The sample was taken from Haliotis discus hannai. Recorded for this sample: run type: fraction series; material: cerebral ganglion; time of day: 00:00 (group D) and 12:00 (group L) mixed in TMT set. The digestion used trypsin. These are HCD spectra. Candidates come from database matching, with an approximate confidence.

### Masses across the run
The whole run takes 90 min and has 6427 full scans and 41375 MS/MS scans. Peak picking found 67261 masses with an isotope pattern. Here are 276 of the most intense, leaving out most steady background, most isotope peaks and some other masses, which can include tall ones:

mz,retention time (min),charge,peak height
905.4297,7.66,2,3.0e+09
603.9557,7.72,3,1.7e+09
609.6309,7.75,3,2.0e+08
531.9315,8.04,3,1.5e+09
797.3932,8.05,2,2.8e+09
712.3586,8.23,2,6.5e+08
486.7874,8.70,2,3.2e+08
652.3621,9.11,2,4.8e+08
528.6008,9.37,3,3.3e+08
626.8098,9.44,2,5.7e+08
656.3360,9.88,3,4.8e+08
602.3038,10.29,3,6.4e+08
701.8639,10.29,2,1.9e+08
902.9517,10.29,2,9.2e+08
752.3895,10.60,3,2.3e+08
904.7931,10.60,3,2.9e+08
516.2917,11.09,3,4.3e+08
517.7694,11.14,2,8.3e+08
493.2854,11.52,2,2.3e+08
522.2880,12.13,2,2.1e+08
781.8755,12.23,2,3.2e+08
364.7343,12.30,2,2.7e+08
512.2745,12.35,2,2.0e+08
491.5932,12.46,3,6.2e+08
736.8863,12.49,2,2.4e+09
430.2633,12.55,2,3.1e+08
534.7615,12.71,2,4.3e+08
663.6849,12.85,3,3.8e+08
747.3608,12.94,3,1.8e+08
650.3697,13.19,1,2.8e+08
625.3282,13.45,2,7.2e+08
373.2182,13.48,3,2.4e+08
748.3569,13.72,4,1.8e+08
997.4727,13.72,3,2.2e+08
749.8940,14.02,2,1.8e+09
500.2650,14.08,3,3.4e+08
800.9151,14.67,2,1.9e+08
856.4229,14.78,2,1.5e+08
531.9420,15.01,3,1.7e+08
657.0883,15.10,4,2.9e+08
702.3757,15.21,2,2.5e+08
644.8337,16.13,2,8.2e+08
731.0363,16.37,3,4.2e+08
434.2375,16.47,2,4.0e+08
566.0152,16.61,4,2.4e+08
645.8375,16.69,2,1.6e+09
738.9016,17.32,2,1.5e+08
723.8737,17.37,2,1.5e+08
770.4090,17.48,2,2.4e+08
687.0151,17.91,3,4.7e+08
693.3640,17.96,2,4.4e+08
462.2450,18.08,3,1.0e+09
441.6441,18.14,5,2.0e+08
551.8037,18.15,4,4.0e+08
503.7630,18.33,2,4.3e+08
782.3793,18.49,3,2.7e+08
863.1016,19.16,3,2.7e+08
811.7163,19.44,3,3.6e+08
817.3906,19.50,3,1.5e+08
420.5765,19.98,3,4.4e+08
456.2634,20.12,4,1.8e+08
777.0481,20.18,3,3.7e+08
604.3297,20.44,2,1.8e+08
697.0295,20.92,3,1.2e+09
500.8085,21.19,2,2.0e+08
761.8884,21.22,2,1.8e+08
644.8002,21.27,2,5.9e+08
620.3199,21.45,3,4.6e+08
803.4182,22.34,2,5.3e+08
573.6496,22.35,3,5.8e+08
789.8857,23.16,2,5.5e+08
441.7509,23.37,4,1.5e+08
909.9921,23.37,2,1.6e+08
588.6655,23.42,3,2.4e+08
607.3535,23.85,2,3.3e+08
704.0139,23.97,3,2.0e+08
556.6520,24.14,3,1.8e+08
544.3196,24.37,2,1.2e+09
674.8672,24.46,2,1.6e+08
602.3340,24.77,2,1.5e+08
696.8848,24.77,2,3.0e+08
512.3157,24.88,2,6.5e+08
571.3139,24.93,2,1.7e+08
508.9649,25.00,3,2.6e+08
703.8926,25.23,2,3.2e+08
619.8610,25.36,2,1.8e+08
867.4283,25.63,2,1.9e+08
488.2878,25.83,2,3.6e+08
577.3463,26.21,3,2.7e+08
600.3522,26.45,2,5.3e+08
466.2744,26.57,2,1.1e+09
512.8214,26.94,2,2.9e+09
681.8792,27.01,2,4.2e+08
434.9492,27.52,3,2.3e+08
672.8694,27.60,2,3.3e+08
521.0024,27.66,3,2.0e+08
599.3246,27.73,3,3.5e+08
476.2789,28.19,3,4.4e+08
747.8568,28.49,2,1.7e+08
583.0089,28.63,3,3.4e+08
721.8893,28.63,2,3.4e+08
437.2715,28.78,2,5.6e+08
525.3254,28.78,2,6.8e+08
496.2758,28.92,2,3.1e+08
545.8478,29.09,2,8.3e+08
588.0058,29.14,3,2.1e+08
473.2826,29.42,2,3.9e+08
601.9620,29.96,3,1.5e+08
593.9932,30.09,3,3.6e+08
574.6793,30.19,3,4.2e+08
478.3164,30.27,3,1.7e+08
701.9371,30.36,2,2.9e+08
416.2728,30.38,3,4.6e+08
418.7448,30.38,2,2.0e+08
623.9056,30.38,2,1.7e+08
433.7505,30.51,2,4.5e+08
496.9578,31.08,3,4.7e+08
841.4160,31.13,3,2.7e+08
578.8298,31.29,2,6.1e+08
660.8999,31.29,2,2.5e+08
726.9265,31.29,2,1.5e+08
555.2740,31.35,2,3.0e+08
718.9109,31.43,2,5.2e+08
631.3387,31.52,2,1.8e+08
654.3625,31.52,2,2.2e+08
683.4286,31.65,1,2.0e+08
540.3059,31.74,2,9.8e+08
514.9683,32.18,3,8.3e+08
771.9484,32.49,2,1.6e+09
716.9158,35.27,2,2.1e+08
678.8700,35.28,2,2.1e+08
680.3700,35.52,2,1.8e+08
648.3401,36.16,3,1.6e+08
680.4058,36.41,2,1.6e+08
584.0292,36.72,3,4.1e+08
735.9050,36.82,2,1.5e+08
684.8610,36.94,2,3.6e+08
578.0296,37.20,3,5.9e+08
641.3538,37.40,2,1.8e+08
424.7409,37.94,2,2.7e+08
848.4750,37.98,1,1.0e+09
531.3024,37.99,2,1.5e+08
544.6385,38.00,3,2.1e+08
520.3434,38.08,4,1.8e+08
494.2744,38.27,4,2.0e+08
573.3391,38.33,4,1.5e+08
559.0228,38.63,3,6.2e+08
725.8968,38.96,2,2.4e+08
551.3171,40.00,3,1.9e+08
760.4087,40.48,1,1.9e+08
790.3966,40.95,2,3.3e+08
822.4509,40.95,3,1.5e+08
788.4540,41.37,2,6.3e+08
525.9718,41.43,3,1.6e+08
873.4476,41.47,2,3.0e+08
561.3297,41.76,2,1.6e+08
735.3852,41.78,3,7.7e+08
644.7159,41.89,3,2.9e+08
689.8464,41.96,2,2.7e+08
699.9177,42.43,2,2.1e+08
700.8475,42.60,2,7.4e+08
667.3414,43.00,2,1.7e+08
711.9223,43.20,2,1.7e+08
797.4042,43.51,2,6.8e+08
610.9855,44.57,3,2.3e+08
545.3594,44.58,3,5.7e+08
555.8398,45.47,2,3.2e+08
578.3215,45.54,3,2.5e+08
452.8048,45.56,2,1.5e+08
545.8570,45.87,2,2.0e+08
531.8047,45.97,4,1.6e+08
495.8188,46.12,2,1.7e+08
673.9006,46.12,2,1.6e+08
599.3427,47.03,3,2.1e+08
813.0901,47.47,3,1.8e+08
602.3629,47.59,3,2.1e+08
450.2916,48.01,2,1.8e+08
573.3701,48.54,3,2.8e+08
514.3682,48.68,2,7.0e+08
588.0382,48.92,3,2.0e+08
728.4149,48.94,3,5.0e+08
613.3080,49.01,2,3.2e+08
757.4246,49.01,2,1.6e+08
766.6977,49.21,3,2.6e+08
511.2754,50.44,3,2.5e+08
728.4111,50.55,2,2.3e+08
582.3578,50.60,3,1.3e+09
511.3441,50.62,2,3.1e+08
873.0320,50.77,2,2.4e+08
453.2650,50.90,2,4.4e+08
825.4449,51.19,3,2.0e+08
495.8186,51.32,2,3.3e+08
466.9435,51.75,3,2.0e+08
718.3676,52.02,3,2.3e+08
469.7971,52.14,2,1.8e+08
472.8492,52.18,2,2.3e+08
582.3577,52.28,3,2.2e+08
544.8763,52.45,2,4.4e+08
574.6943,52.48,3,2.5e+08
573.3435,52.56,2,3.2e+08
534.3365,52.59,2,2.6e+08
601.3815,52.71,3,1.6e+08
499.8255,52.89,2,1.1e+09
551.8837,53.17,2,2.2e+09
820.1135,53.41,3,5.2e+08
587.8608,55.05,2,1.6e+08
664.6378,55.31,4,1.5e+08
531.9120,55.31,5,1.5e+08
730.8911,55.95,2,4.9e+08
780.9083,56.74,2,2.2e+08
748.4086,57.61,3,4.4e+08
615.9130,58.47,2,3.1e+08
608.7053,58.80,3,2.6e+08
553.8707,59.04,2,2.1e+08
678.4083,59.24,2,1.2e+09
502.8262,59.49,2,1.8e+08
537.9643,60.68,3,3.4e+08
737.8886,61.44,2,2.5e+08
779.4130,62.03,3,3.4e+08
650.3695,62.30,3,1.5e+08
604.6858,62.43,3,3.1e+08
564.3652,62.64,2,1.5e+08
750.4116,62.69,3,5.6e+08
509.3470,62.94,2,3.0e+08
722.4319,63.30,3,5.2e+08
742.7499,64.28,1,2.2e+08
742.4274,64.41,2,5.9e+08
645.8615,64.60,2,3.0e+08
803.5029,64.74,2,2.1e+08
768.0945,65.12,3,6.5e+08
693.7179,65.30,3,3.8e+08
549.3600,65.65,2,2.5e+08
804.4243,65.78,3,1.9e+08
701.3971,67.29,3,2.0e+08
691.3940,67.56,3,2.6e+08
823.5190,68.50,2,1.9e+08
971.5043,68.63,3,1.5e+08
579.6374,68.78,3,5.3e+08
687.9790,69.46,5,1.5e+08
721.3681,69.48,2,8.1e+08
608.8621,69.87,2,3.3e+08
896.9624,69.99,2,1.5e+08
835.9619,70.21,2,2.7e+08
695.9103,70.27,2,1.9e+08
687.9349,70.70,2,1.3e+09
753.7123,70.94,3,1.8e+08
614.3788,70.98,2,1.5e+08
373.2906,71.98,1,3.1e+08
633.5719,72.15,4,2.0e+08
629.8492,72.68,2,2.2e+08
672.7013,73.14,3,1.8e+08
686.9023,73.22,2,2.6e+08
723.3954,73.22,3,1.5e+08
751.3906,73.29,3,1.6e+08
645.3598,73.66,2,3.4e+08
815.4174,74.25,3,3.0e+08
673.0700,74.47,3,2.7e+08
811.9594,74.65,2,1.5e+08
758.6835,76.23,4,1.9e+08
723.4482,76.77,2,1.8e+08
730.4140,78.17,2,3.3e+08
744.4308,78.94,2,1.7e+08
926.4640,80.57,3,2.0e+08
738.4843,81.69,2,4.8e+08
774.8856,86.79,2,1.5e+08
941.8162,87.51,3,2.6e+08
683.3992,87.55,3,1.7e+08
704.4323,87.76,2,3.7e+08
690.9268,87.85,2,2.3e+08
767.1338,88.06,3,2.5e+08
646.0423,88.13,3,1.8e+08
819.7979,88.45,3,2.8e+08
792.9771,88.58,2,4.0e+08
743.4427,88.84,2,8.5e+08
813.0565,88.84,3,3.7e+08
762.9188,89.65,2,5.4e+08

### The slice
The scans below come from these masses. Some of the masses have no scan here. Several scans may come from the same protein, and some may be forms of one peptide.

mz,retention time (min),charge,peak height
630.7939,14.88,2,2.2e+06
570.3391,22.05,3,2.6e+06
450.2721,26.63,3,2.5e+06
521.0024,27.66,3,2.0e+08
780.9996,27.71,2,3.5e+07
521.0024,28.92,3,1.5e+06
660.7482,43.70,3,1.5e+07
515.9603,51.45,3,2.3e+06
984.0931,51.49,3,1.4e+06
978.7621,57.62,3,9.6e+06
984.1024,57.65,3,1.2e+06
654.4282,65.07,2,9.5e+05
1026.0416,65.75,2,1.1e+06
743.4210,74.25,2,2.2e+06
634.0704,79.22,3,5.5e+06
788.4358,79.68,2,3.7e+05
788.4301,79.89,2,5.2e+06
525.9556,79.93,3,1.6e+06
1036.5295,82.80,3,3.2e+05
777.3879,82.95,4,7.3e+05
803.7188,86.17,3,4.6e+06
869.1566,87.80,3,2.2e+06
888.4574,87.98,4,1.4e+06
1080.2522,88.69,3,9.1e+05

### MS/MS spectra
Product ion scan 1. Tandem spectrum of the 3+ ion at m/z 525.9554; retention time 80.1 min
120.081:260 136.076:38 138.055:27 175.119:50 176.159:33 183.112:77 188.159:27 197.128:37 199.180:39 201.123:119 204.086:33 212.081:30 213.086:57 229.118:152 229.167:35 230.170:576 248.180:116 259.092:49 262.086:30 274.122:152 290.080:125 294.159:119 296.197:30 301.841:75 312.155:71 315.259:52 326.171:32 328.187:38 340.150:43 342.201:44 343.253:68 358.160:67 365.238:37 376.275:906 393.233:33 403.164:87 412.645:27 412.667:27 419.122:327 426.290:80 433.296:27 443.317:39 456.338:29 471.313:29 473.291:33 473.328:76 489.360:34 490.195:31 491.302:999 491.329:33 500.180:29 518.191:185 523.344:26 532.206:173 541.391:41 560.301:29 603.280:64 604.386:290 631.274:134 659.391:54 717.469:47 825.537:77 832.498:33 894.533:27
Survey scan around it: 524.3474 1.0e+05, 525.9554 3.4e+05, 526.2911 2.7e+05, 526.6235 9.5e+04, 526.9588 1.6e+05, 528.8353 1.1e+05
Possible sequences:
- IC[Carbamidomethyl]EEVLDLLDK[TMT6plex] - high, 99%
Labelled peaks: 201.12 int(EV-28), 229.12 int(EV), 230.17 tag ion, 259.09 int(EE), 262.09 int(C[Carbamidomethyl]E-28), 274.12 b2, 290.08 int(C[Carbamidomethyl]E), 328.19 int(VLD), 340.15 int(EEV-18), 342.20 int(EVL), 358.16 int(EEV), 376.28 y1, 403.16 b3, 419.12 int(C[Carbamidomethyl]EE), 473.29 y6(2+), 491.30 y2, 518.19 int(C[Carbamidomethyl]EEV), 532.21 b4, 603.28 a5, 604.39 y3, 631.27 b5, 717.47 y4, 832.50 y5

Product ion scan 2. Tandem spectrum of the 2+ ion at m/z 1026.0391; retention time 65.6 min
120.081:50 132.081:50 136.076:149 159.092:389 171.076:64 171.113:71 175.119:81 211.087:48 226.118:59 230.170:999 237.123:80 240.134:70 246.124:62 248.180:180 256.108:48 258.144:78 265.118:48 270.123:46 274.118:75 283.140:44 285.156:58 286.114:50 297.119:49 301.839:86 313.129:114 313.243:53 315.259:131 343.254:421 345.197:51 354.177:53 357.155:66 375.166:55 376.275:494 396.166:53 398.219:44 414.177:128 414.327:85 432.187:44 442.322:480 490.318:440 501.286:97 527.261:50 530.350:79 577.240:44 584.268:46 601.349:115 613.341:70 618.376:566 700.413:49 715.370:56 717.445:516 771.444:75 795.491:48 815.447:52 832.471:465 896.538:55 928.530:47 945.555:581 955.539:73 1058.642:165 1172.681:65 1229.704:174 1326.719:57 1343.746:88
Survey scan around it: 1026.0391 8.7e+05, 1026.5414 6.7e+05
Possible sequences:
- IGSWTYNGNILDVQNK[TMT6plex] - high, 99%
Labelled peaks: 136.08 imm Y, 159.09 imm W, 171.11 b2, 230.17 tag ion, 237.12 int(TY-28), 240.13 b3-18, 246.12 int(SW-28), 256.11 int(SW-18), 258.14 b3, 265.12 int(TY), 274.12 int(SW), 285.16 int(GNI), 286.11 int(NGN), 357.16 int(SWT-18), 375.17 int(SWT), 376.28 y1, 432.19 int(GSWT), 490.32 y2, 527.26 b5-18, 601.35 y3-17, 618.38 y3, 700.41 y4-17, 717.45 y4, 815.45 y5-17, 832.47 y5, 928.53 y6-17, 945.56 y6, 1058.64 y7, 1172.68 y8, 1229.70 y9, 1326.72 y10-17, 1343.75 y10

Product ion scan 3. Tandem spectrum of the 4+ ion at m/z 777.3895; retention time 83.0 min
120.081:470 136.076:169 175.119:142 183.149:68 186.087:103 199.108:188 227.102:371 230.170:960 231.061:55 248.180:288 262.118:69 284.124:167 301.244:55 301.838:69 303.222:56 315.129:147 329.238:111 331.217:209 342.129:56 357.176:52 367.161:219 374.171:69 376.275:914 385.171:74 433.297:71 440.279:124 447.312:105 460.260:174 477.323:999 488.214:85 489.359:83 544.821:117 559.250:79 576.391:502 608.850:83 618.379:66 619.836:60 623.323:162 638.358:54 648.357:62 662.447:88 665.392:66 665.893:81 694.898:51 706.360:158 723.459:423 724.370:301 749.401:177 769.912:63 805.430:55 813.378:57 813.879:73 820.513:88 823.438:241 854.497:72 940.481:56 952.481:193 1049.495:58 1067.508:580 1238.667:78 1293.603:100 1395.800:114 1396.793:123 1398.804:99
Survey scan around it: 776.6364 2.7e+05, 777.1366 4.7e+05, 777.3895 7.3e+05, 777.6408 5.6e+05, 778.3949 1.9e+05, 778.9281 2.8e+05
Possible sequences:
- [TMT6plex]-TEYTVEDPEFNAELPEGTMFVTK[TMT6plex] at M+1 - fairly high, 95%
Labelled peaks: 120.08 imm F, 136.08 imm Y, 186.09 int(NA), 199.11 int(PE-28), 227.10 int(PE), 230.17 tag ion, 262.12 int(FN), 284.12 int(PEG), 303.22 a1, 315.13 int(NAE), 331.22 b1, 342.13 int(EDP), 374.17 int(PEF), 376.28 y1, 385.17 int(PEGT), 460.26 b2, 477.32 y2, 488.21 int(PEFN), 559.25 int(PEFNA), 576.39 y3, 619.84 y9(2+), 623.32 b3, 706.36 b4-18, 723.46 y4, 724.37 b4, 805.43 b5-18, 823.44 b5, 854.50 y5, 952.48 b6, 1049.50 b7-18, 1067.51 b7, 1238.67 y9, 1293.60 b9

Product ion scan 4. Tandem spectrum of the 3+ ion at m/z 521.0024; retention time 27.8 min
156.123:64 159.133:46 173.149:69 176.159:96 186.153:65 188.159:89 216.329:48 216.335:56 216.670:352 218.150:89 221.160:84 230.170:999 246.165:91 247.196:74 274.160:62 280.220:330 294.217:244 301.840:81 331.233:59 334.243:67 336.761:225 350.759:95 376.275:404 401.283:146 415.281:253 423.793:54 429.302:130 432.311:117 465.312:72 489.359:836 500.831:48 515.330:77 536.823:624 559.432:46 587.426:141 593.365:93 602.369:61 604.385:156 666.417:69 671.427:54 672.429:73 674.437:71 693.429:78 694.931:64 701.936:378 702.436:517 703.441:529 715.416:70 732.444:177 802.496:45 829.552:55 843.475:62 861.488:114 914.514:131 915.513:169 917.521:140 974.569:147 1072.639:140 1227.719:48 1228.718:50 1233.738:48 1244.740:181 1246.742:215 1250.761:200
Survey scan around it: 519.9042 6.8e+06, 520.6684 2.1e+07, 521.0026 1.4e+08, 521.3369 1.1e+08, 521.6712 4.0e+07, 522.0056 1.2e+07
Possible sequences:
- [TMT6plex]-K[TMT6plex]LEENIK[TMT6plex] - fairly high, 95%
Labelled peaks: 230.17 tag ion, 294.22 b1(2+), 350.76 b2(2+), 376.28 y1, 415.28 b3(2+), 489.36 y2, 515.33 p-17(3+), 536.82 b5(2+), 559.43 a1, 587.43 b1, 593.37 b6(2+), 715.42 y4-17, 732.44 y4, 829.55 b3, 843.48 y5-18, 861.49 y5, 974.57 y6, 1072.64 b5

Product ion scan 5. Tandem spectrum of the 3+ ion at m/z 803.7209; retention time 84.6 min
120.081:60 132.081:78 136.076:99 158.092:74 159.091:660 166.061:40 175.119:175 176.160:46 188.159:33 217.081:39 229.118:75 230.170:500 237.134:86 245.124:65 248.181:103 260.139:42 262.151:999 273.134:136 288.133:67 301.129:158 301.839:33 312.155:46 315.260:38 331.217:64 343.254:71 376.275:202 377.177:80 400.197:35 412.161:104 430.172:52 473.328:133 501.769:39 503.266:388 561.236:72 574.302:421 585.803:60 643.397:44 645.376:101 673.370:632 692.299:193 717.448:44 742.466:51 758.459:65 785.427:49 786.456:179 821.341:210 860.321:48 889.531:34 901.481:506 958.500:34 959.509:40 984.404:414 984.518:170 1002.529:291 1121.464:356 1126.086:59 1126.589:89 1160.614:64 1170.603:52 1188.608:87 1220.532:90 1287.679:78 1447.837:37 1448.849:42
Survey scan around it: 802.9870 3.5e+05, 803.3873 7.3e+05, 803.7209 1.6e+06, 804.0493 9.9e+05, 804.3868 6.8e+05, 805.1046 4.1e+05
Possible sequences:
- [TMT6plex]-TGDAVLDTWVHYEWEDSR at M+1 - high, 99%
Labelled peaks: 136.08 imm Y, 158.09 y1-17, 159.09 imm W, 175.12 y1, 217.08 int(DT), 229.12 int(LD), 230.17 tag ion, 237.13 int(VH), 245.12 y2-17, 260.14 int(TW-28), 262.15 y2, 273.13 int(HY-28), 288.13 int(TW), 301.13 int(HY), 331.22 b1, 377.18 y3, 400.20 int(VHY), 412.16 int(HYE-18), 430.17 int(HYE), 503.27 b3, 561.24 y8(2+), 574.30 b4, 645.38 a5, 673.37 b5, 692.30 y5, 758.46 a6, 786.46 b6, 821.34 y6, 901.48 b7, 984.40 y7, 984.52 b8-18, 1002.53 b8, 1121.46 y8, 1160.61 a9, 1170.60 b9-18, 1188.61 b9, 1220.53 y9, 1287.68 b10

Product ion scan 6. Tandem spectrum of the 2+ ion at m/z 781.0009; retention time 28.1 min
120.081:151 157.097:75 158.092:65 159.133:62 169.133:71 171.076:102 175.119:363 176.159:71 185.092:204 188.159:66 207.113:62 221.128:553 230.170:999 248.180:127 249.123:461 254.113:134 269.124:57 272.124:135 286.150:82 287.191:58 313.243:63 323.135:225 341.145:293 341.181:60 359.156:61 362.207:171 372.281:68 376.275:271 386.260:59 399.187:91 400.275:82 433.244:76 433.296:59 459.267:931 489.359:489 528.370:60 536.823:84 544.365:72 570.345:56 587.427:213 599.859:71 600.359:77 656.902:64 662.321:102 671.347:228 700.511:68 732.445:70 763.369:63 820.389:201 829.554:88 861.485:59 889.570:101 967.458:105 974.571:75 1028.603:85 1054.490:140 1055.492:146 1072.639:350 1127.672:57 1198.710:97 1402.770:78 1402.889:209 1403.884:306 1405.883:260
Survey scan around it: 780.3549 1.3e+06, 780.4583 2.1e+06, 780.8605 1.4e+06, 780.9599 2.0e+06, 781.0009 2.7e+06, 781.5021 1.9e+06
Same neutral mass as scan 4, in a different charge state and at about the same time. Recurring here: scan 4's b3, b5, b5(2+), y1, y2, y4, y5 and y6.
Possible sequences:
- [TMT6plex]-K[TMT6plex]LEENIK[TMT6plex] - fairly high, 95%
Labelled peaks: 230.17 tag ion, 376.28 y1, 489.36 y2, 536.82 b5(2+), 587.43 b1, 700.51 b2, 732.45 y4, 829.55 b3, 861.49 y5, 974.57 y6, 1072.64 b5

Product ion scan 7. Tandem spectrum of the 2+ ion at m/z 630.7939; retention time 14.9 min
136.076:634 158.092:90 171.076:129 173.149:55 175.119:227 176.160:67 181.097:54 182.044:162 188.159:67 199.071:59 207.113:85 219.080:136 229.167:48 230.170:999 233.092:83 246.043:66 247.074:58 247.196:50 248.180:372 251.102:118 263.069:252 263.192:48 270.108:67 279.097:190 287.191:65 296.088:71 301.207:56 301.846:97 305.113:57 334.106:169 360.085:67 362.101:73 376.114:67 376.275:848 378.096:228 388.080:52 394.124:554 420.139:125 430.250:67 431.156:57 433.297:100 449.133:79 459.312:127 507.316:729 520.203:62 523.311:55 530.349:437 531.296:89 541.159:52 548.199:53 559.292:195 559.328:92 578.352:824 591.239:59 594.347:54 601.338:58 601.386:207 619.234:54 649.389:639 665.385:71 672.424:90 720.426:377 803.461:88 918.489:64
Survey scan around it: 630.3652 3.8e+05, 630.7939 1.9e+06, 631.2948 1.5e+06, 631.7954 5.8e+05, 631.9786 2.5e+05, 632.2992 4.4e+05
Possible sequences:
- YDDM[Oxidation]AAAMK[TMT6plex] - high, 99%
Labelled peaks: 136.08 imm Y, 219.08 int(M[Oxidation]A), 230.17 tag ion, 251.10 a2, 263.07 int(DM[Oxidation]), 279.10 b2, 334.11 int(DM[Oxidation]A), 376.11 b3-18, 376.28 y1, 378.10 int(DDM[Oxidation]), 394.12 b3, 449.13 int(DDM[Oxidation]A), 507.32 y2, 541.16 b4, 548.20 b5-64, 578.35 y3, 619.23 b6-64, 649.39 y4, 720.43 y5, 803.46 y6-64, 918.49 y7-64

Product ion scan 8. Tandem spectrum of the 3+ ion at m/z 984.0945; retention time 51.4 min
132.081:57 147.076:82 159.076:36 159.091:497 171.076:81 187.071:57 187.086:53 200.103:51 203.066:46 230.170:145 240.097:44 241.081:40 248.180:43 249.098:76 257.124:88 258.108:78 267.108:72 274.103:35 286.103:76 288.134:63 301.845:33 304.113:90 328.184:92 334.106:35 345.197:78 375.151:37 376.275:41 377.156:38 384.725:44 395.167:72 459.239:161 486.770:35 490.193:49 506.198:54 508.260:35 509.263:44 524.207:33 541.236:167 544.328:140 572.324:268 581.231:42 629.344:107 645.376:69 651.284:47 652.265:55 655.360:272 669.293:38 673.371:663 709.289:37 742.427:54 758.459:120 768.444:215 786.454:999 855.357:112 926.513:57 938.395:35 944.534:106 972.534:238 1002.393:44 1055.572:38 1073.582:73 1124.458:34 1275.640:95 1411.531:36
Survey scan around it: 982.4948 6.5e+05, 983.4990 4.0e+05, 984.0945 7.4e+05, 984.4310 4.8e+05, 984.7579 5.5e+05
Possible sequences:
- [TMT6plex]-DNLTLWTSDAQGDDGEM[Oxidation]GEQHEQQ at M+1 - high, 99%
Labelled peaks: 147.08 y1, 159.08 int(DA-28), 159.09 imm W, 187.07 int(DA), 200.10 int(AQ), 203.07 int(SD), 230.17 tag ion, 249.10 int(HE-18), 257.12 y2-18, 258.11 y2-17, 267.11 int(HE), 274.10 int(SDA), 286.10 int(TSD-18), 288.13 int(WT), 304.11 int(TSD), 334.11 int(GEM[Oxidation]), 345.20 b1, 375.15 int(TSDA), 377.16 int(EQH-18), 395.17 int(EQH), 459.24 b2, 490.19 int(WTSD), 524.21 y4-17, 541.24 y4, 544.33 a3, 572.32 b3, 645.38 a4, 651.28 y5-18, 652.27 y5-17, 655.36 b4-18, 669.29 y5, 673.37 b4, 758.46 a5, 768.44 b5-18, 786.45 b5, 855.36 y7, 938.40 y8-64, 944.53 a6, 972.53 b6, 1002.39 y8, 1055.57 b7-18, 1073.58 b7, 1124.46 y10-64, 1275.64 b9, 1411.53 y13-64

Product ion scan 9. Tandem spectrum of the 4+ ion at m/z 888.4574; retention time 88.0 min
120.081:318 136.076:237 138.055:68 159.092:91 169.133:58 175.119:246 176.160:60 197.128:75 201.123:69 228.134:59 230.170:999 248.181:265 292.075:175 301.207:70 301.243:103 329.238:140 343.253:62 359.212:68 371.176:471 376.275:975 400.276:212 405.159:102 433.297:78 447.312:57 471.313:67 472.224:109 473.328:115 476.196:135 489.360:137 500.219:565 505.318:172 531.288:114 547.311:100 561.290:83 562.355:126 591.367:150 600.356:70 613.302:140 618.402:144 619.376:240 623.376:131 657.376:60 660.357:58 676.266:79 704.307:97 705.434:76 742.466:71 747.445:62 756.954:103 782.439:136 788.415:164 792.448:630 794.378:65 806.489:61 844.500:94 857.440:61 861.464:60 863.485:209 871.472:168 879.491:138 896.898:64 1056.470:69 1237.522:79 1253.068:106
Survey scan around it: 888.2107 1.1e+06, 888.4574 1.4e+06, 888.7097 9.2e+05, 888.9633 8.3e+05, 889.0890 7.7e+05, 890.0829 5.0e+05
Possible sequences:
- [TMT6plex]-AVM[Oxidation]PPFK[TMT6plex]PAVVQTDEVFYFDQEFTNR at M+1 - medium, 80%
- [TMT6plex]-AVM[Oxidation]PPFK[TMT6plex]PAVVQ[Deamidated]TDEVFYFDQEFTNR - very low, 10%
Either deamidation, or the instrument picked a heavier isotope.
Labelled peaks, taking the likeliest candidate: 120.08 imm F, 136.08 imm Y, 175.12 y1, 230.17 tag ion, 301.21 b1, 400.28 b2, 547.31 b3, 623.38 b7(2+), 756.95 b10(2+), 794.38 y6, 806.49 b11(2+), 896.90 y14-18(2+), 1056.47 y8

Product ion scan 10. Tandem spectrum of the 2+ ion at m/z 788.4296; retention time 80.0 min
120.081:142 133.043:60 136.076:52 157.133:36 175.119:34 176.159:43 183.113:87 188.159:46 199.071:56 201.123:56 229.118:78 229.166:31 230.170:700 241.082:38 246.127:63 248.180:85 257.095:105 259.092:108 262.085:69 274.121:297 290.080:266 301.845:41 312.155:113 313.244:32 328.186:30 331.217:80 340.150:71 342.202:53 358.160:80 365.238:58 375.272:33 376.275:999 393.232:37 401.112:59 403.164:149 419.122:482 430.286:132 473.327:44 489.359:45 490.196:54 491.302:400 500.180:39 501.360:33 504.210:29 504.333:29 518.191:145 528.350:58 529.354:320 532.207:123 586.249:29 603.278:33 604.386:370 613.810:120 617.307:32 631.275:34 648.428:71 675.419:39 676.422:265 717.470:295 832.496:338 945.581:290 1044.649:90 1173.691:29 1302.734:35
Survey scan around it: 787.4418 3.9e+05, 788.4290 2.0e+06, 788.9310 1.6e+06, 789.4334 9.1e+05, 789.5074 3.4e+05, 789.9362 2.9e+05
Same neutral mass as scan 1, in a different charge state and at about the same time. Recurring here: scan 1's b3, b4, b5, y1, y2, y3, y4 and y5.
Possible sequences:
- IC[Carbamidomethyl]EEVLDLLDK[TMT6plex] - high, 99%
Labelled peaks: 133.04 imm C(cam), 201.12 int(EV-28), 229.12 int(EV), 230.17 tag ion, 241.08 int(EE-18), 246.13 a2, 259.09 int(EE), 262.09 int(C[Carbamidomethyl]E-28), 274.12 b2, 290.08 int(C[Carbamidomethyl]E), 328.19 int(VLD), 340.15 int(EEV-18), 342.20 int(EVL), 358.16 int(EEV), 376.28 y1, 401.11 int(C[Carbamidomethyl]EE-18), 403.16 b3, 419.12 int(C[Carbamidomethyl]EE), 491.30 y2, 504.21 a4, 518.19 int(C[Carbamidomethyl]EEV), 532.21 b4, 603.28 a5, 604.39 y3, 631.28 b5, 717.47 y4, 832.50 y5, 945.58 y6, 1044.65 y7, 1173.69 y8, 1302.73 y9

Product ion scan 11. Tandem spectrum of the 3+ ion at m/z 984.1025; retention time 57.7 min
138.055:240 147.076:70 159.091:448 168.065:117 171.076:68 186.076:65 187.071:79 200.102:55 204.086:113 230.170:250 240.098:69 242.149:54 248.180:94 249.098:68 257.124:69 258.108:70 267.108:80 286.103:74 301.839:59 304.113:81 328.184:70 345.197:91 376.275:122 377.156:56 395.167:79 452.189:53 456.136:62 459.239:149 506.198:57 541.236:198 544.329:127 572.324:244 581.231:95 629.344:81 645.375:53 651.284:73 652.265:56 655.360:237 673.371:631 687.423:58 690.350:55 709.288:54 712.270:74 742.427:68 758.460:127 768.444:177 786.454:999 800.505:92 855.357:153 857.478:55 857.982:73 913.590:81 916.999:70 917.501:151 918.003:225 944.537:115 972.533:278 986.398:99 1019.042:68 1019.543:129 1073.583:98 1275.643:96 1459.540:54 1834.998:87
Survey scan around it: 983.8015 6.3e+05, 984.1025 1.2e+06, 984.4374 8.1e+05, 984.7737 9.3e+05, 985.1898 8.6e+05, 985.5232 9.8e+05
Possible sequences:
- [TMT6plex]-DNLTLWTSDAQGDDGEM[Oxidation]GEQHEQQ at M+1 - fairly high, 90%
Labelled peaks: 147.08 y1, 159.09 imm W, 187.07 int(DA), 200.10 int(AQ), 230.17 tag ion, 249.10 int(HE-18), 257.12 y2-18, 258.11 y2-17, 267.11 int(HE), 286.10 int(TSD-18), 304.11 int(TSD), 345.20 b1, 377.16 int(EQH-18), 395.17 int(EQH), 452.19 int(GEQH), 459.24 b2, 541.24 y4, 544.33 a3, 572.32 b3, 645.38 a4, 651.28 y5-18, 652.27 y5-17, 655.36 b4-18, 673.37 b4, 758.46 a5, 768.44 b5-18, 786.45 b5, 855.36 y7, 944.54 a6, 972.53 b6, 1073.58 b7, 1275.64 b9

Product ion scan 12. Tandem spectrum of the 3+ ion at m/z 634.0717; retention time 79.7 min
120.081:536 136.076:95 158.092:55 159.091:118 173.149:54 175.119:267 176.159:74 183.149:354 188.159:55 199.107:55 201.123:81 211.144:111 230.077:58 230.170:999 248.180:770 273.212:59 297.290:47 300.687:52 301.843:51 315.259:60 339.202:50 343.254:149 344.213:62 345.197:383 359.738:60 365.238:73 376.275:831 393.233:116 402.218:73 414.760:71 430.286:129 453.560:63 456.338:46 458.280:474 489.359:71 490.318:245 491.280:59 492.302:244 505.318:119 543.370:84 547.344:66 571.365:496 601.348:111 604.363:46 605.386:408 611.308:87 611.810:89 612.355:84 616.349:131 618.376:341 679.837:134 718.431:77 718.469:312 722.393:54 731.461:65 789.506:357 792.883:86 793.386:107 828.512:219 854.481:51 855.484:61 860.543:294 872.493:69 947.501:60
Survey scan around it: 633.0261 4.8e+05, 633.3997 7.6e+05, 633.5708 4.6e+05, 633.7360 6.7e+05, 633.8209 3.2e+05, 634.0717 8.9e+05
Possible sequences:
- [TMT6plex]-YVIIAAPLPIQNK[TMT6plex] at M+2 - high, 99%
Labelled peaks: 136.08 imm Y, 230.17 tag ion, 339.20 int(PIQ), 365.24 a1, 376.28 y1, 393.23 b1, 414.76 y5(2+), 490.32 y2, 492.30 b2, 601.35 y3-17, 605.39 b3, 618.38 y3, 718.47 b4, 731.46 y4, 789.51 b5, 828.51 y5, 860.54 b6

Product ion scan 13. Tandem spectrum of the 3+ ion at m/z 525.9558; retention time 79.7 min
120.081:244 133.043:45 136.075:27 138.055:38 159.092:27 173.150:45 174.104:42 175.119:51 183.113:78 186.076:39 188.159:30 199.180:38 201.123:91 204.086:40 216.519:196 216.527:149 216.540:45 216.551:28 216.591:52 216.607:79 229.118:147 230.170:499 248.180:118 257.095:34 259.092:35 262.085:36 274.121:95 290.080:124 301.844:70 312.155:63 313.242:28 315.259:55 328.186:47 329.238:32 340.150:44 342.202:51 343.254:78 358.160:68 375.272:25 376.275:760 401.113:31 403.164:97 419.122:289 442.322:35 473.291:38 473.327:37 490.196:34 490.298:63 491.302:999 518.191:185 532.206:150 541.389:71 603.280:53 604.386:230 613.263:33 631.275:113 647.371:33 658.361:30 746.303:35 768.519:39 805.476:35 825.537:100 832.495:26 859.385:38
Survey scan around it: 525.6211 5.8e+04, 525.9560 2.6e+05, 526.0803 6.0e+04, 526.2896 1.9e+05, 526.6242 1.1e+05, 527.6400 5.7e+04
Same neutral mass as scan 10, at another charge and at about the same time. Shared peaks include scan 10's b2, b3, b4, b5, y1, y2, y3 and y5.
Possible sequences:
- IC[Carbamidomethyl]EEVLDLLDK[TMT6plex] - high, 99%
Labelled peaks: 133.04 imm C(cam), 230.17 tag ion, 274.12 b2, 328.19 int(VLD), 340.15 int(EEV-18), 342.20 int(EVL), 358.16 int(EEV), 376.28 y1, 401.11 int(C[Carbamidomethyl]EE-18), 403.16 b3, 419.12 int(C[Carbamidomethyl]EE), 473.29 y6(2+), 491.30 y2, 518.19 int(C[Carbamidomethyl]EEV), 532.21 b4, 603.28 a5, 604.39 y3, 613.26 b5-18, 631.28 b5, 832.50 y5, 859.39 b7

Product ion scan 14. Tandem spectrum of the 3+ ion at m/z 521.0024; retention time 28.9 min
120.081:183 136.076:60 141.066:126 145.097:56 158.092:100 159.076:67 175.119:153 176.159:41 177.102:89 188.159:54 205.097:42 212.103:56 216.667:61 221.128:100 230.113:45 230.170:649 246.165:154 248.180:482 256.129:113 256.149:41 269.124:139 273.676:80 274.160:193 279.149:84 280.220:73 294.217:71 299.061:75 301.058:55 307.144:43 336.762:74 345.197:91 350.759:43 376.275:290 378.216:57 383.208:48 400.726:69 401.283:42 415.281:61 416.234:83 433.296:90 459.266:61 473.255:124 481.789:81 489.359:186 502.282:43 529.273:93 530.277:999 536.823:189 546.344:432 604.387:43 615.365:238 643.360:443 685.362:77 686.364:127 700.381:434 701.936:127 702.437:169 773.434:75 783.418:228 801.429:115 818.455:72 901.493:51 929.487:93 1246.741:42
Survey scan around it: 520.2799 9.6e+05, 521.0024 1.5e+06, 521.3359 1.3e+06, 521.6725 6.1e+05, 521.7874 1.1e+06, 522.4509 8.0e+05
The same precursor as scan 4. Recurring here: scan 4's b1(2+), b2(2+), b3(2+), b5(2+), y1 and y2.
Possible sequences:
- [TMT6plex]-K[TMT6plex]LEENIK[TMT6plex] - low, 60%
Labelled peaks: 230.17 tag ion, 294.22 b1(2+), 350.76 b2(2+), 376.28 y1, 415.28 b3(2+), 489.36 y2, 536.82 b5(2+)

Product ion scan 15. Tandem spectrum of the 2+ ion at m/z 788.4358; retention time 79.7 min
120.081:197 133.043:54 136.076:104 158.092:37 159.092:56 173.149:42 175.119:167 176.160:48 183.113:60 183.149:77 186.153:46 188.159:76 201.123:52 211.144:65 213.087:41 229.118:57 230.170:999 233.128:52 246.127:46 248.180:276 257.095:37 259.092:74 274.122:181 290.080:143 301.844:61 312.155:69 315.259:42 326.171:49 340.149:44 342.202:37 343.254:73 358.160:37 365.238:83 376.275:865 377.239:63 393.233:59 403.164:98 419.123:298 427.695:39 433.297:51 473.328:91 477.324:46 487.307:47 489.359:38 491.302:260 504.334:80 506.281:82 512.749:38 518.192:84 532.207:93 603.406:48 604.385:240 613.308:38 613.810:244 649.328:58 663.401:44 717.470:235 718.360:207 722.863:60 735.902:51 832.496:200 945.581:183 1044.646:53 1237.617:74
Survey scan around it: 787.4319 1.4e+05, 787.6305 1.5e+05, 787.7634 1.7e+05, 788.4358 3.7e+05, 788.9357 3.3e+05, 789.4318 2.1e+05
The same neutral mass as scan 13, in a different charge state and at about the same time. Recurring here: scan 13's b2, b3, b4, y1, y2, y3 and y5.
Possible sequences:
- IC[Carbamidomethyl]EEVLDLLDK[TMT6plex] - fairly high, 90%
Labelled peaks: 133.04 imm C(cam), 230.17 tag ion, 246.13 a2, 274.12 b2, 340.15 int(EEV-18), 342.20 int(EVL), 358.16 int(EEV), 376.28 y1, 403.16 b3, 419.12 int(C[Carbamidomethyl]EE), 491.30 y2, 518.19 int(C[Carbamidomethyl]EEV), 532.21 b4, 604.39 y3, 717.47 y4, 832.50 y5, 945.58 y6, 1044.65 y7

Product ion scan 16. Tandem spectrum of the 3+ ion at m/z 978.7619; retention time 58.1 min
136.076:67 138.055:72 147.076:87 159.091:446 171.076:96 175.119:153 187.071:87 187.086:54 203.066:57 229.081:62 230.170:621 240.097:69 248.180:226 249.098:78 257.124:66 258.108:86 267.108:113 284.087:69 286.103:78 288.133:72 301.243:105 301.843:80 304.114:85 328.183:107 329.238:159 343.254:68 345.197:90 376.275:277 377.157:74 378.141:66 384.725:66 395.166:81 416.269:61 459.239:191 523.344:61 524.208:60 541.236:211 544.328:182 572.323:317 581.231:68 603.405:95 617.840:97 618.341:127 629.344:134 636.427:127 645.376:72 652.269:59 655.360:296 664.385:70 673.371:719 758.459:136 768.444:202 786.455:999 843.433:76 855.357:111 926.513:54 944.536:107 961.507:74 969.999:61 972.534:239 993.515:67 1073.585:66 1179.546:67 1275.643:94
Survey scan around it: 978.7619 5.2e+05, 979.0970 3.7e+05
Possible sequences:
- [TMT6plex]-DNLTLWTSDAQGDDGEMGEQHEQQ at M+1 - fairly high, 90%
Labelled peaks: 147.08 y1, 159.09 imm W, 187.07 int(DA), 203.07 int(SD), 230.17 tag ion, 249.10 int(HE-18), 257.12 y2-18, 258.11 y2-17, 267.11 int(HE), 286.10 int(TSD-18), 288.13 int(WT), 304.11 int(TSD), 345.20 b1, 377.16 int(EQH-18), 395.17 int(EQH), 459.24 b2, 524.21 y4-17, 541.24 y4, 544.33 a3, 572.32 b3, 645.38 a4, 652.27 y5-17, 655.36 b4-18, 673.37 b4, 758.46 a5, 768.44 b5-18, 786.46 b5, 855.36 y7, 944.54 a6, 972.53 b6, 1073.59 b7, 1275.64 b9

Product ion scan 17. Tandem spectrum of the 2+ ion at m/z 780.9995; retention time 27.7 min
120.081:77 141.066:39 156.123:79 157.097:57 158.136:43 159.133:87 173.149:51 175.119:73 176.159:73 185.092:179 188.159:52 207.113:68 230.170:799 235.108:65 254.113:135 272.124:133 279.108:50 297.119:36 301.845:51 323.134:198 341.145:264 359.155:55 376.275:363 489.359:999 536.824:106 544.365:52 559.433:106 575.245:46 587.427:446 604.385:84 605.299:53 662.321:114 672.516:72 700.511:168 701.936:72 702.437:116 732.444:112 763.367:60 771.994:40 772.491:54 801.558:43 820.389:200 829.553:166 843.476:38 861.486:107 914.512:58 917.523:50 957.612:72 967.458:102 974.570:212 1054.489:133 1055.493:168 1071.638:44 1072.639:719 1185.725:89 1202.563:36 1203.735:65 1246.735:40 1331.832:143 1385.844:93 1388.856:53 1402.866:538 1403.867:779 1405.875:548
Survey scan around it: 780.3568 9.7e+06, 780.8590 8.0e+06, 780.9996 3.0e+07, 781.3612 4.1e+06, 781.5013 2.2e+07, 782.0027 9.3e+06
Same neutral mass as scan 4, in a different charge state and at about the same time. Shared peaks include that scan's b3, b5, b5(2+), y1, y2, y4, y5 and y6.
Possible sequences:
- [TMT6plex]-K[TMT6plex]LEENIK[TMT6plex] - fairly high, 90%
Labelled peaks: 230.17 tag ion, 376.28 y1, 489.36 y2, 536.82 b5(2+), 559.43 a1, 587.43 b1, 672.52 a2, 700.51 b2, 732.44 y4, 771.99 p-18(2+), 772.49 p-17(2+), 801.56 a3, 829.55 b3, 843.48 y5-18, 861.49 y5, 974.57 y6, 1072.64 b5, 1185.73 b6

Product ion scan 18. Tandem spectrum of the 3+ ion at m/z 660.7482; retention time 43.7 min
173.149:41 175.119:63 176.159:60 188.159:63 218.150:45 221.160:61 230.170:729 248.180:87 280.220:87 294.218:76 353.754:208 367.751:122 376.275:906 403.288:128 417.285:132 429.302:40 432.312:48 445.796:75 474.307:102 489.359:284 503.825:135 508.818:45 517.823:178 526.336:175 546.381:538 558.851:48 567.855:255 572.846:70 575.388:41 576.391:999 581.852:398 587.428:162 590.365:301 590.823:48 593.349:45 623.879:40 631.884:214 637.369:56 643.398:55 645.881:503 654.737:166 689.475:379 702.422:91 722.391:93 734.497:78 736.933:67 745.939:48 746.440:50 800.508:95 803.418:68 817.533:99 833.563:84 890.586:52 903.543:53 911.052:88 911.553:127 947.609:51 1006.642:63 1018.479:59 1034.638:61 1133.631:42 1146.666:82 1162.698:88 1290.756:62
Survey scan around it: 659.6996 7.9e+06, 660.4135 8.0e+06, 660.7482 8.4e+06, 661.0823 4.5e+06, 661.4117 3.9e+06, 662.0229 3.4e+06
Possible sequences:
- [TMT6plex]-K[TMT6plex]FVGGSQQISIK[TMT6plex] at M+1 - high, 99%
Labelled peaks: 230.17 tag ion, 294.22 b1(2+), 367.75 b2(2+), 376.28 y1, 417.29 b3(2+), 445.80 b4(2+), 474.31 b5(2+), 489.36 y2, 508.82 b6-18(2+), 517.82 b6(2+), 572.85 b7-18(2+), 576.39 y3, 581.85 b7(2+), 587.43 b1, 637.37 b8-17(2+), 645.88 b8(2+), 654.74 p-17(3+), 689.48 y4, 702.42 b9(2+), 734.50 b2, 736.93 b10-18(2+), 745.94 b10(2+), 746.44 b10(2+) M+1, 800.51 y5-17, 817.53 y5, 833.56 b3, 890.59 b4, 947.61 b5, 1006.64 a6, 1034.64 b6, 1146.67 y9, 1162.70 b7, 1290.76 b8

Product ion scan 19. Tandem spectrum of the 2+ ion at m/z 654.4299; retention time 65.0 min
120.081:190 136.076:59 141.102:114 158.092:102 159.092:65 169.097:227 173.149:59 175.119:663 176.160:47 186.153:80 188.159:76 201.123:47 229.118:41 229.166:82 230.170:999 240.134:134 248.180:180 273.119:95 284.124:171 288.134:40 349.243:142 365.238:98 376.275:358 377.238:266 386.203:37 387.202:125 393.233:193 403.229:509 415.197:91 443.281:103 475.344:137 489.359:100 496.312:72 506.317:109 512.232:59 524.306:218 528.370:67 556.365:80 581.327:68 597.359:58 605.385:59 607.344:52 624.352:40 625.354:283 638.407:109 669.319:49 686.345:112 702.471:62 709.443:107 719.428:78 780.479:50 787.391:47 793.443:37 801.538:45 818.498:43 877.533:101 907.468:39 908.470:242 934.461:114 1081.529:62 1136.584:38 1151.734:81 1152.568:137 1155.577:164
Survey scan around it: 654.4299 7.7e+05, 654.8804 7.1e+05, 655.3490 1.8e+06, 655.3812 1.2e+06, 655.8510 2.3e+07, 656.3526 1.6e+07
Possible sequences:
- [TMT6plex]-YIVNVLK[TMT6plex] at M+1 - medium, 75%
Labelled peaks: 136.08 imm Y, 230.17 tag ion, 365.24 a1, 376.28 y1, 393.23 b1, 489.36 y2, 506.32 b2, 605.39 b3, 702.47 y4, 719.43 b4, 801.54 y5, 818.50 b5

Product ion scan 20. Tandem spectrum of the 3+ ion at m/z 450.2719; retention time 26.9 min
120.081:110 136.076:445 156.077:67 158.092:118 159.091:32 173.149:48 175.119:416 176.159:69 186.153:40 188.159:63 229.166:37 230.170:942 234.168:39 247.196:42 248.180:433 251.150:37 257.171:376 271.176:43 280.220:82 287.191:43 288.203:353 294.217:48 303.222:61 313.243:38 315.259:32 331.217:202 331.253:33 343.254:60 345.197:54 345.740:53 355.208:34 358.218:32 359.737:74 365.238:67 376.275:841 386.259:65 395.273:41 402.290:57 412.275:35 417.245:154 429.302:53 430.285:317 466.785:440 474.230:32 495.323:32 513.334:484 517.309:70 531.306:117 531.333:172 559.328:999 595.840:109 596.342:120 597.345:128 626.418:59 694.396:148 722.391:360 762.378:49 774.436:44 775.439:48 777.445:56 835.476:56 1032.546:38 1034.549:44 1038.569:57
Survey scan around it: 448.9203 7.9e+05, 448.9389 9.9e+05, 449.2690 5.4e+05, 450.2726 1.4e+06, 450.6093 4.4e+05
Possible sequences:
- [TMT6plex]-TVEYLHK[TMT6plex] at M+1 - high, 99%
Labelled peaks: 136.08 imm Y, 230.17 tag ion, 251.15 int(LH), 257.17 y2(2+), 303.22 a1, 331.22 b1, 376.28 y1, 402.29 a2, 412.28 b2-18, 430.29 b2, 495.32 y2-18, 513.33 y2, 531.33 a3, 559.33 b3, 626.42 y3, 694.40 a4, 722.39 b4, 835.48 b5

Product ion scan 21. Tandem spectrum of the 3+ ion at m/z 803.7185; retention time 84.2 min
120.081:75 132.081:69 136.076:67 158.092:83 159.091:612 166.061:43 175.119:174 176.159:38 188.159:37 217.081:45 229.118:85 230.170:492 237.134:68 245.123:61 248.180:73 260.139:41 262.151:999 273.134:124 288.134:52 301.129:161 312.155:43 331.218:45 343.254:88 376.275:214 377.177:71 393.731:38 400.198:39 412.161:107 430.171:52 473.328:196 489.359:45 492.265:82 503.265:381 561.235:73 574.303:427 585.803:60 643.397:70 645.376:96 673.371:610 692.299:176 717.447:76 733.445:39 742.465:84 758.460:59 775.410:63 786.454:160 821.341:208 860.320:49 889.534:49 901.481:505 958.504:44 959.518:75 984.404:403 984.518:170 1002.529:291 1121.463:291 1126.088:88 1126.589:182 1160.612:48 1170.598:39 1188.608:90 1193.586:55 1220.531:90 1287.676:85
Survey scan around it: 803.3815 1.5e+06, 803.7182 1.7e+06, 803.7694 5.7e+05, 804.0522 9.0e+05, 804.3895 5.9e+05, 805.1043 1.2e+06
Possible sequences:
- [TMT6plex]-TGDAVLDTWVHYEWEDSR at M+1 - high, 99%
Labelled peaks: 136.08 imm Y, 158.09 y1-17, 159.09 imm W, 175.12 y1, 217.08 int(DT), 229.12 int(LD), 230.17 tag ion, 237.13 int(VH), 245.12 y2-17, 260.14 int(TW-28), 262.15 y2, 273.13 int(HY-28), 288.13 int(TW), 301.13 int(HY), 331.22 b1, 377.18 y3, 400.20 int(VHY), 412.16 int(HYE-18), 430.17 int(HYE), 503.27 b3, 561.24 y8(2+), 574.30 b4, 645.38 a5, 673.37 b5, 692.30 y5, 758.46 a6, 786.45 b6, 821.34 y6, 901.48 b7, 984.40 y7, 984.52 b8-18, 1002.53 b8, 1121.46 y8, 1160.61 a9, 1170.60 b9-18, 1188.61 b9, 1220.53 y9, 1287.68 b10

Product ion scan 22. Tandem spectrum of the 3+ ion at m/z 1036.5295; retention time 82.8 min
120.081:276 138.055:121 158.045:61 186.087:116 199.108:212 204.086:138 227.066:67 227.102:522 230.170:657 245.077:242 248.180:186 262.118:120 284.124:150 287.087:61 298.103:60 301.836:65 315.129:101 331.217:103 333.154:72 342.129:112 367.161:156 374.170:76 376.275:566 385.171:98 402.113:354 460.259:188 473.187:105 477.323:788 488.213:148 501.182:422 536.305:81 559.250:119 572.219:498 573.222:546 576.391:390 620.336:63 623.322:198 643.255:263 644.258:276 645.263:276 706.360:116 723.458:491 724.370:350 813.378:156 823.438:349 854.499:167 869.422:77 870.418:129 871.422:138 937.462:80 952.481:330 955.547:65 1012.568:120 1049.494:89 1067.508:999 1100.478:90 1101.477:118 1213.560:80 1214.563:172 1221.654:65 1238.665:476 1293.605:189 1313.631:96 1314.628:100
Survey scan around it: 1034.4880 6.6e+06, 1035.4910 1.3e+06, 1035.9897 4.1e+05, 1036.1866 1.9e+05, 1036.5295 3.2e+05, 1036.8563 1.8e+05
Possible sequences:
- [TMT6plex]-TEYTVEDPEFNAELPEGTMFVTK[TMT6plex] at M+2 - fairly high, 90%
Labelled peaks: 120.08 imm F, 186.09 int(NA), 199.11 int(PE-28), 227.07 int(ED-18), 227.10 int(PE), 230.17 tag ion, 245.08 int(ED), 262.12 int(FN), 284.12 int(PEG), 315.13 int(NAE), 331.22 b1, 333.15 int(FNA), 342.13 int(EDP), 374.17 int(PEF), 376.28 y1, 385.17 int(PEGT), 460.26 b2, 477.32 y2, 488.21 int(PEFN), 559.25 int(PEFNA), 576.39 y3, 623.32 b3, 706.36 b4-18, 723.46 y4, 724.37 b4, 823.44 b5, 854.50 y5, 952.48 b6, 955.55 y6, 1012.57 y7, 1049.49 b7-18, 1067.51 b7, 1238.67 y9, 1293.61 b9, 1314.63 y21-18(2+)

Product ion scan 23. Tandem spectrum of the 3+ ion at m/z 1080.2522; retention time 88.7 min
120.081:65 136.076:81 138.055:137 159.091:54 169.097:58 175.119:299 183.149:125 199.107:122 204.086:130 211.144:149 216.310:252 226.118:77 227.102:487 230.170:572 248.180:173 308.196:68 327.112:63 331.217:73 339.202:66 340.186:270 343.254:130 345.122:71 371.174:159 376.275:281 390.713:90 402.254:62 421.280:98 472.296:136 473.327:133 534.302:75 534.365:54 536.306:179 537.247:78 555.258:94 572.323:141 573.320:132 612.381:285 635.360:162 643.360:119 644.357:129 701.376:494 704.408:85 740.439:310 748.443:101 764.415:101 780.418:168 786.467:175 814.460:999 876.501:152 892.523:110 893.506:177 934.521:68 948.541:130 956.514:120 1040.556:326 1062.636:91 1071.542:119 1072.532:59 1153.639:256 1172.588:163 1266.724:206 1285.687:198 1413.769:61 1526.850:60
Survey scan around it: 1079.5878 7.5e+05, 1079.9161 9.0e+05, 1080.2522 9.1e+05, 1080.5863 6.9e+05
Possible sequences:
- [TMT6plex]-TAGNAGLPELIPLC[Carbamidomethyl]TTIITDTDQPQLVR at M+2 - high, 99%
Labelled peaks: 175.12 y1, 183.15 int(LP-28), 199.11 int(PE-28), 211.14 int(LP), 226.12 int(QP), 227.10 int(PE), 230.17 tag ion, 331.22 b1, 339.20 int(PQL), 340.19 int(LPE), 371.17 int(PLC[Carbamidomethyl]), 402.25 b2, 573.32 b4, 612.38 y5, 644.36 b5, 701.38 b6, 740.44 y6, 786.47 a7, 814.46 b7, 893.51 b8-18, 956.51 y8, 1040.56 b9, 1071.54 y9, 1153.64 b10, 1172.59 y10, 1266.72 b11

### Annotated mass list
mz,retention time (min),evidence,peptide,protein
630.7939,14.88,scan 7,YDDM[Oxidation]AAAMK[TMT6plex],14-3-3zeta (A0A977THL2)
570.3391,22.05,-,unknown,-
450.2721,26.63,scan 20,[TMT6plex]-TVEYLHK[TMT6plex] at M+1,S6K
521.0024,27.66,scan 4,[TMT6plex]-K[TMT6plex]LEENIK[TMT6plex],-
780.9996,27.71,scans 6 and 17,[TMT6plex]-K[TMT6plex]LEENIK[TMT6plex],-
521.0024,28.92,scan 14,[TMT6plex]-K[TMT6plex]LEENIK[TMT6plex] (uncertain),-
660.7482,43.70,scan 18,[TMT6plex]-K[TMT6plex]FVGGSQQISIK[TMT6plex] at M+1,Amine oxidase (A0A977R1B8)
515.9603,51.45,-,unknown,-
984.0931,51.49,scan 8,[TMT6plex]-DNLTLWTSDAQGDDGEM[Oxidation]GEQHEQQ at M+1,14-3-3zeta (A0A977THL2)
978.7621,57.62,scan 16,[TMT6plex]-DNLTLWTSDAQGDDGEMGEQHEQQ at M+1,14-3-3zeta (A0A977THL2)
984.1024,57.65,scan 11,[TMT6plex]-DNLTLWTSDAQGDDGEM[Oxidation]GEQHEQQ at M+1,14-3-3zeta (A0A977THL2)
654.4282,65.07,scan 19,[TMT6plex]-YIVNVLK[TMT6plex] at M+1 (uncertain),"Vitellogenin (A9ZQ48), if the peptide is right"
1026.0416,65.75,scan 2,IGSWTYNGNILDVQNK[TMT6plex],Acetylcholine binding protein 2 (B3SNJ8)
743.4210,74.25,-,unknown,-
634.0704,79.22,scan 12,[TMT6plex]-YVIIAAPLPIQNK[TMT6plex] at M+2,Amine oxidase (A0A977R1B8)
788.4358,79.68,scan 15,IC[Carbamidomethyl]EEVLDLLDK[TMT6plex],14-3-3zeta (A0A977THL2)
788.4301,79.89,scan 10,IC[Carbamidomethyl]EEVLDLLDK[TMT6plex],14-3-3zeta (A0A977THL2)
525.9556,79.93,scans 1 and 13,IC[Carbamidomethyl]EEVLDLLDK[TMT6plex],14-3-3zeta (A0A977THL2)
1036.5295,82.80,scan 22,[TMT6plex]-TEYTVEDPEFNAELPEGTMFVTK[TMT6plex] at M+2,Vitellogenin (A9ZQ48)
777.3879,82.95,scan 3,[TMT6plex]-TEYTVEDPEFNAELPEGTMFVTK[TMT6plex] at M+1,Vitellogenin (A9ZQ48)
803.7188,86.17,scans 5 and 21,[TMT6plex]-TGDAVLDTWVHYEWEDSR at M+1,Acetylcholine binding protein 2 (B3SNJ8)
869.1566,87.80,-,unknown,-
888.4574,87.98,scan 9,[TMT6plex]-AVM[Oxidation]PPFK[TMT6plex]PAVVQTDEVFYFDQEFTNR at M+1 (uncertain),S6K
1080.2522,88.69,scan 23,[TMT6plex]-TAGNAGLPELIPLC[Carbamidomethyl]TTIITDTDQPQLVR at M+2,Vitellogenin (A9ZQ48)

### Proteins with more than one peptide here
- Scans 1, 7, 8, 10, 11, 13, 15 and 16: 3 peptides of 14-3-3zeta (A0A977THL2, Haliotis discus). These scans cover residues 22-30, 106-116 and 250-273 of its 273 residues.
- Scans 2, 5 and 21: 2 peptides of Acetylcholine binding protein 2 (B3SNJ8, Haliotis discus). These scans cover residues 72-89 and 166-181 of its 240 residues.
- Scans 3, 22 and 23: 2 peptides of Vitellogenin (Vg, A9ZQ48, Haliotis discus). These scans cover residues 180-202 and 573-600 of its 2391 residues. Scan 19 may belong here too.
- Scans 9 and 20: 2 peptides of non-specific serine/threonine protein kinase (S6K, A0A8F5XZH4, Haliotis discus). These scans cover residues 283-308 and 472-478 of its 656 residues.
- Scans 12 and 18: 2 peptides of Amine oxidase (A0A977R1B8, Haliotis discus). These scans cover residues 235-246 and 286-298 of its 544 residues.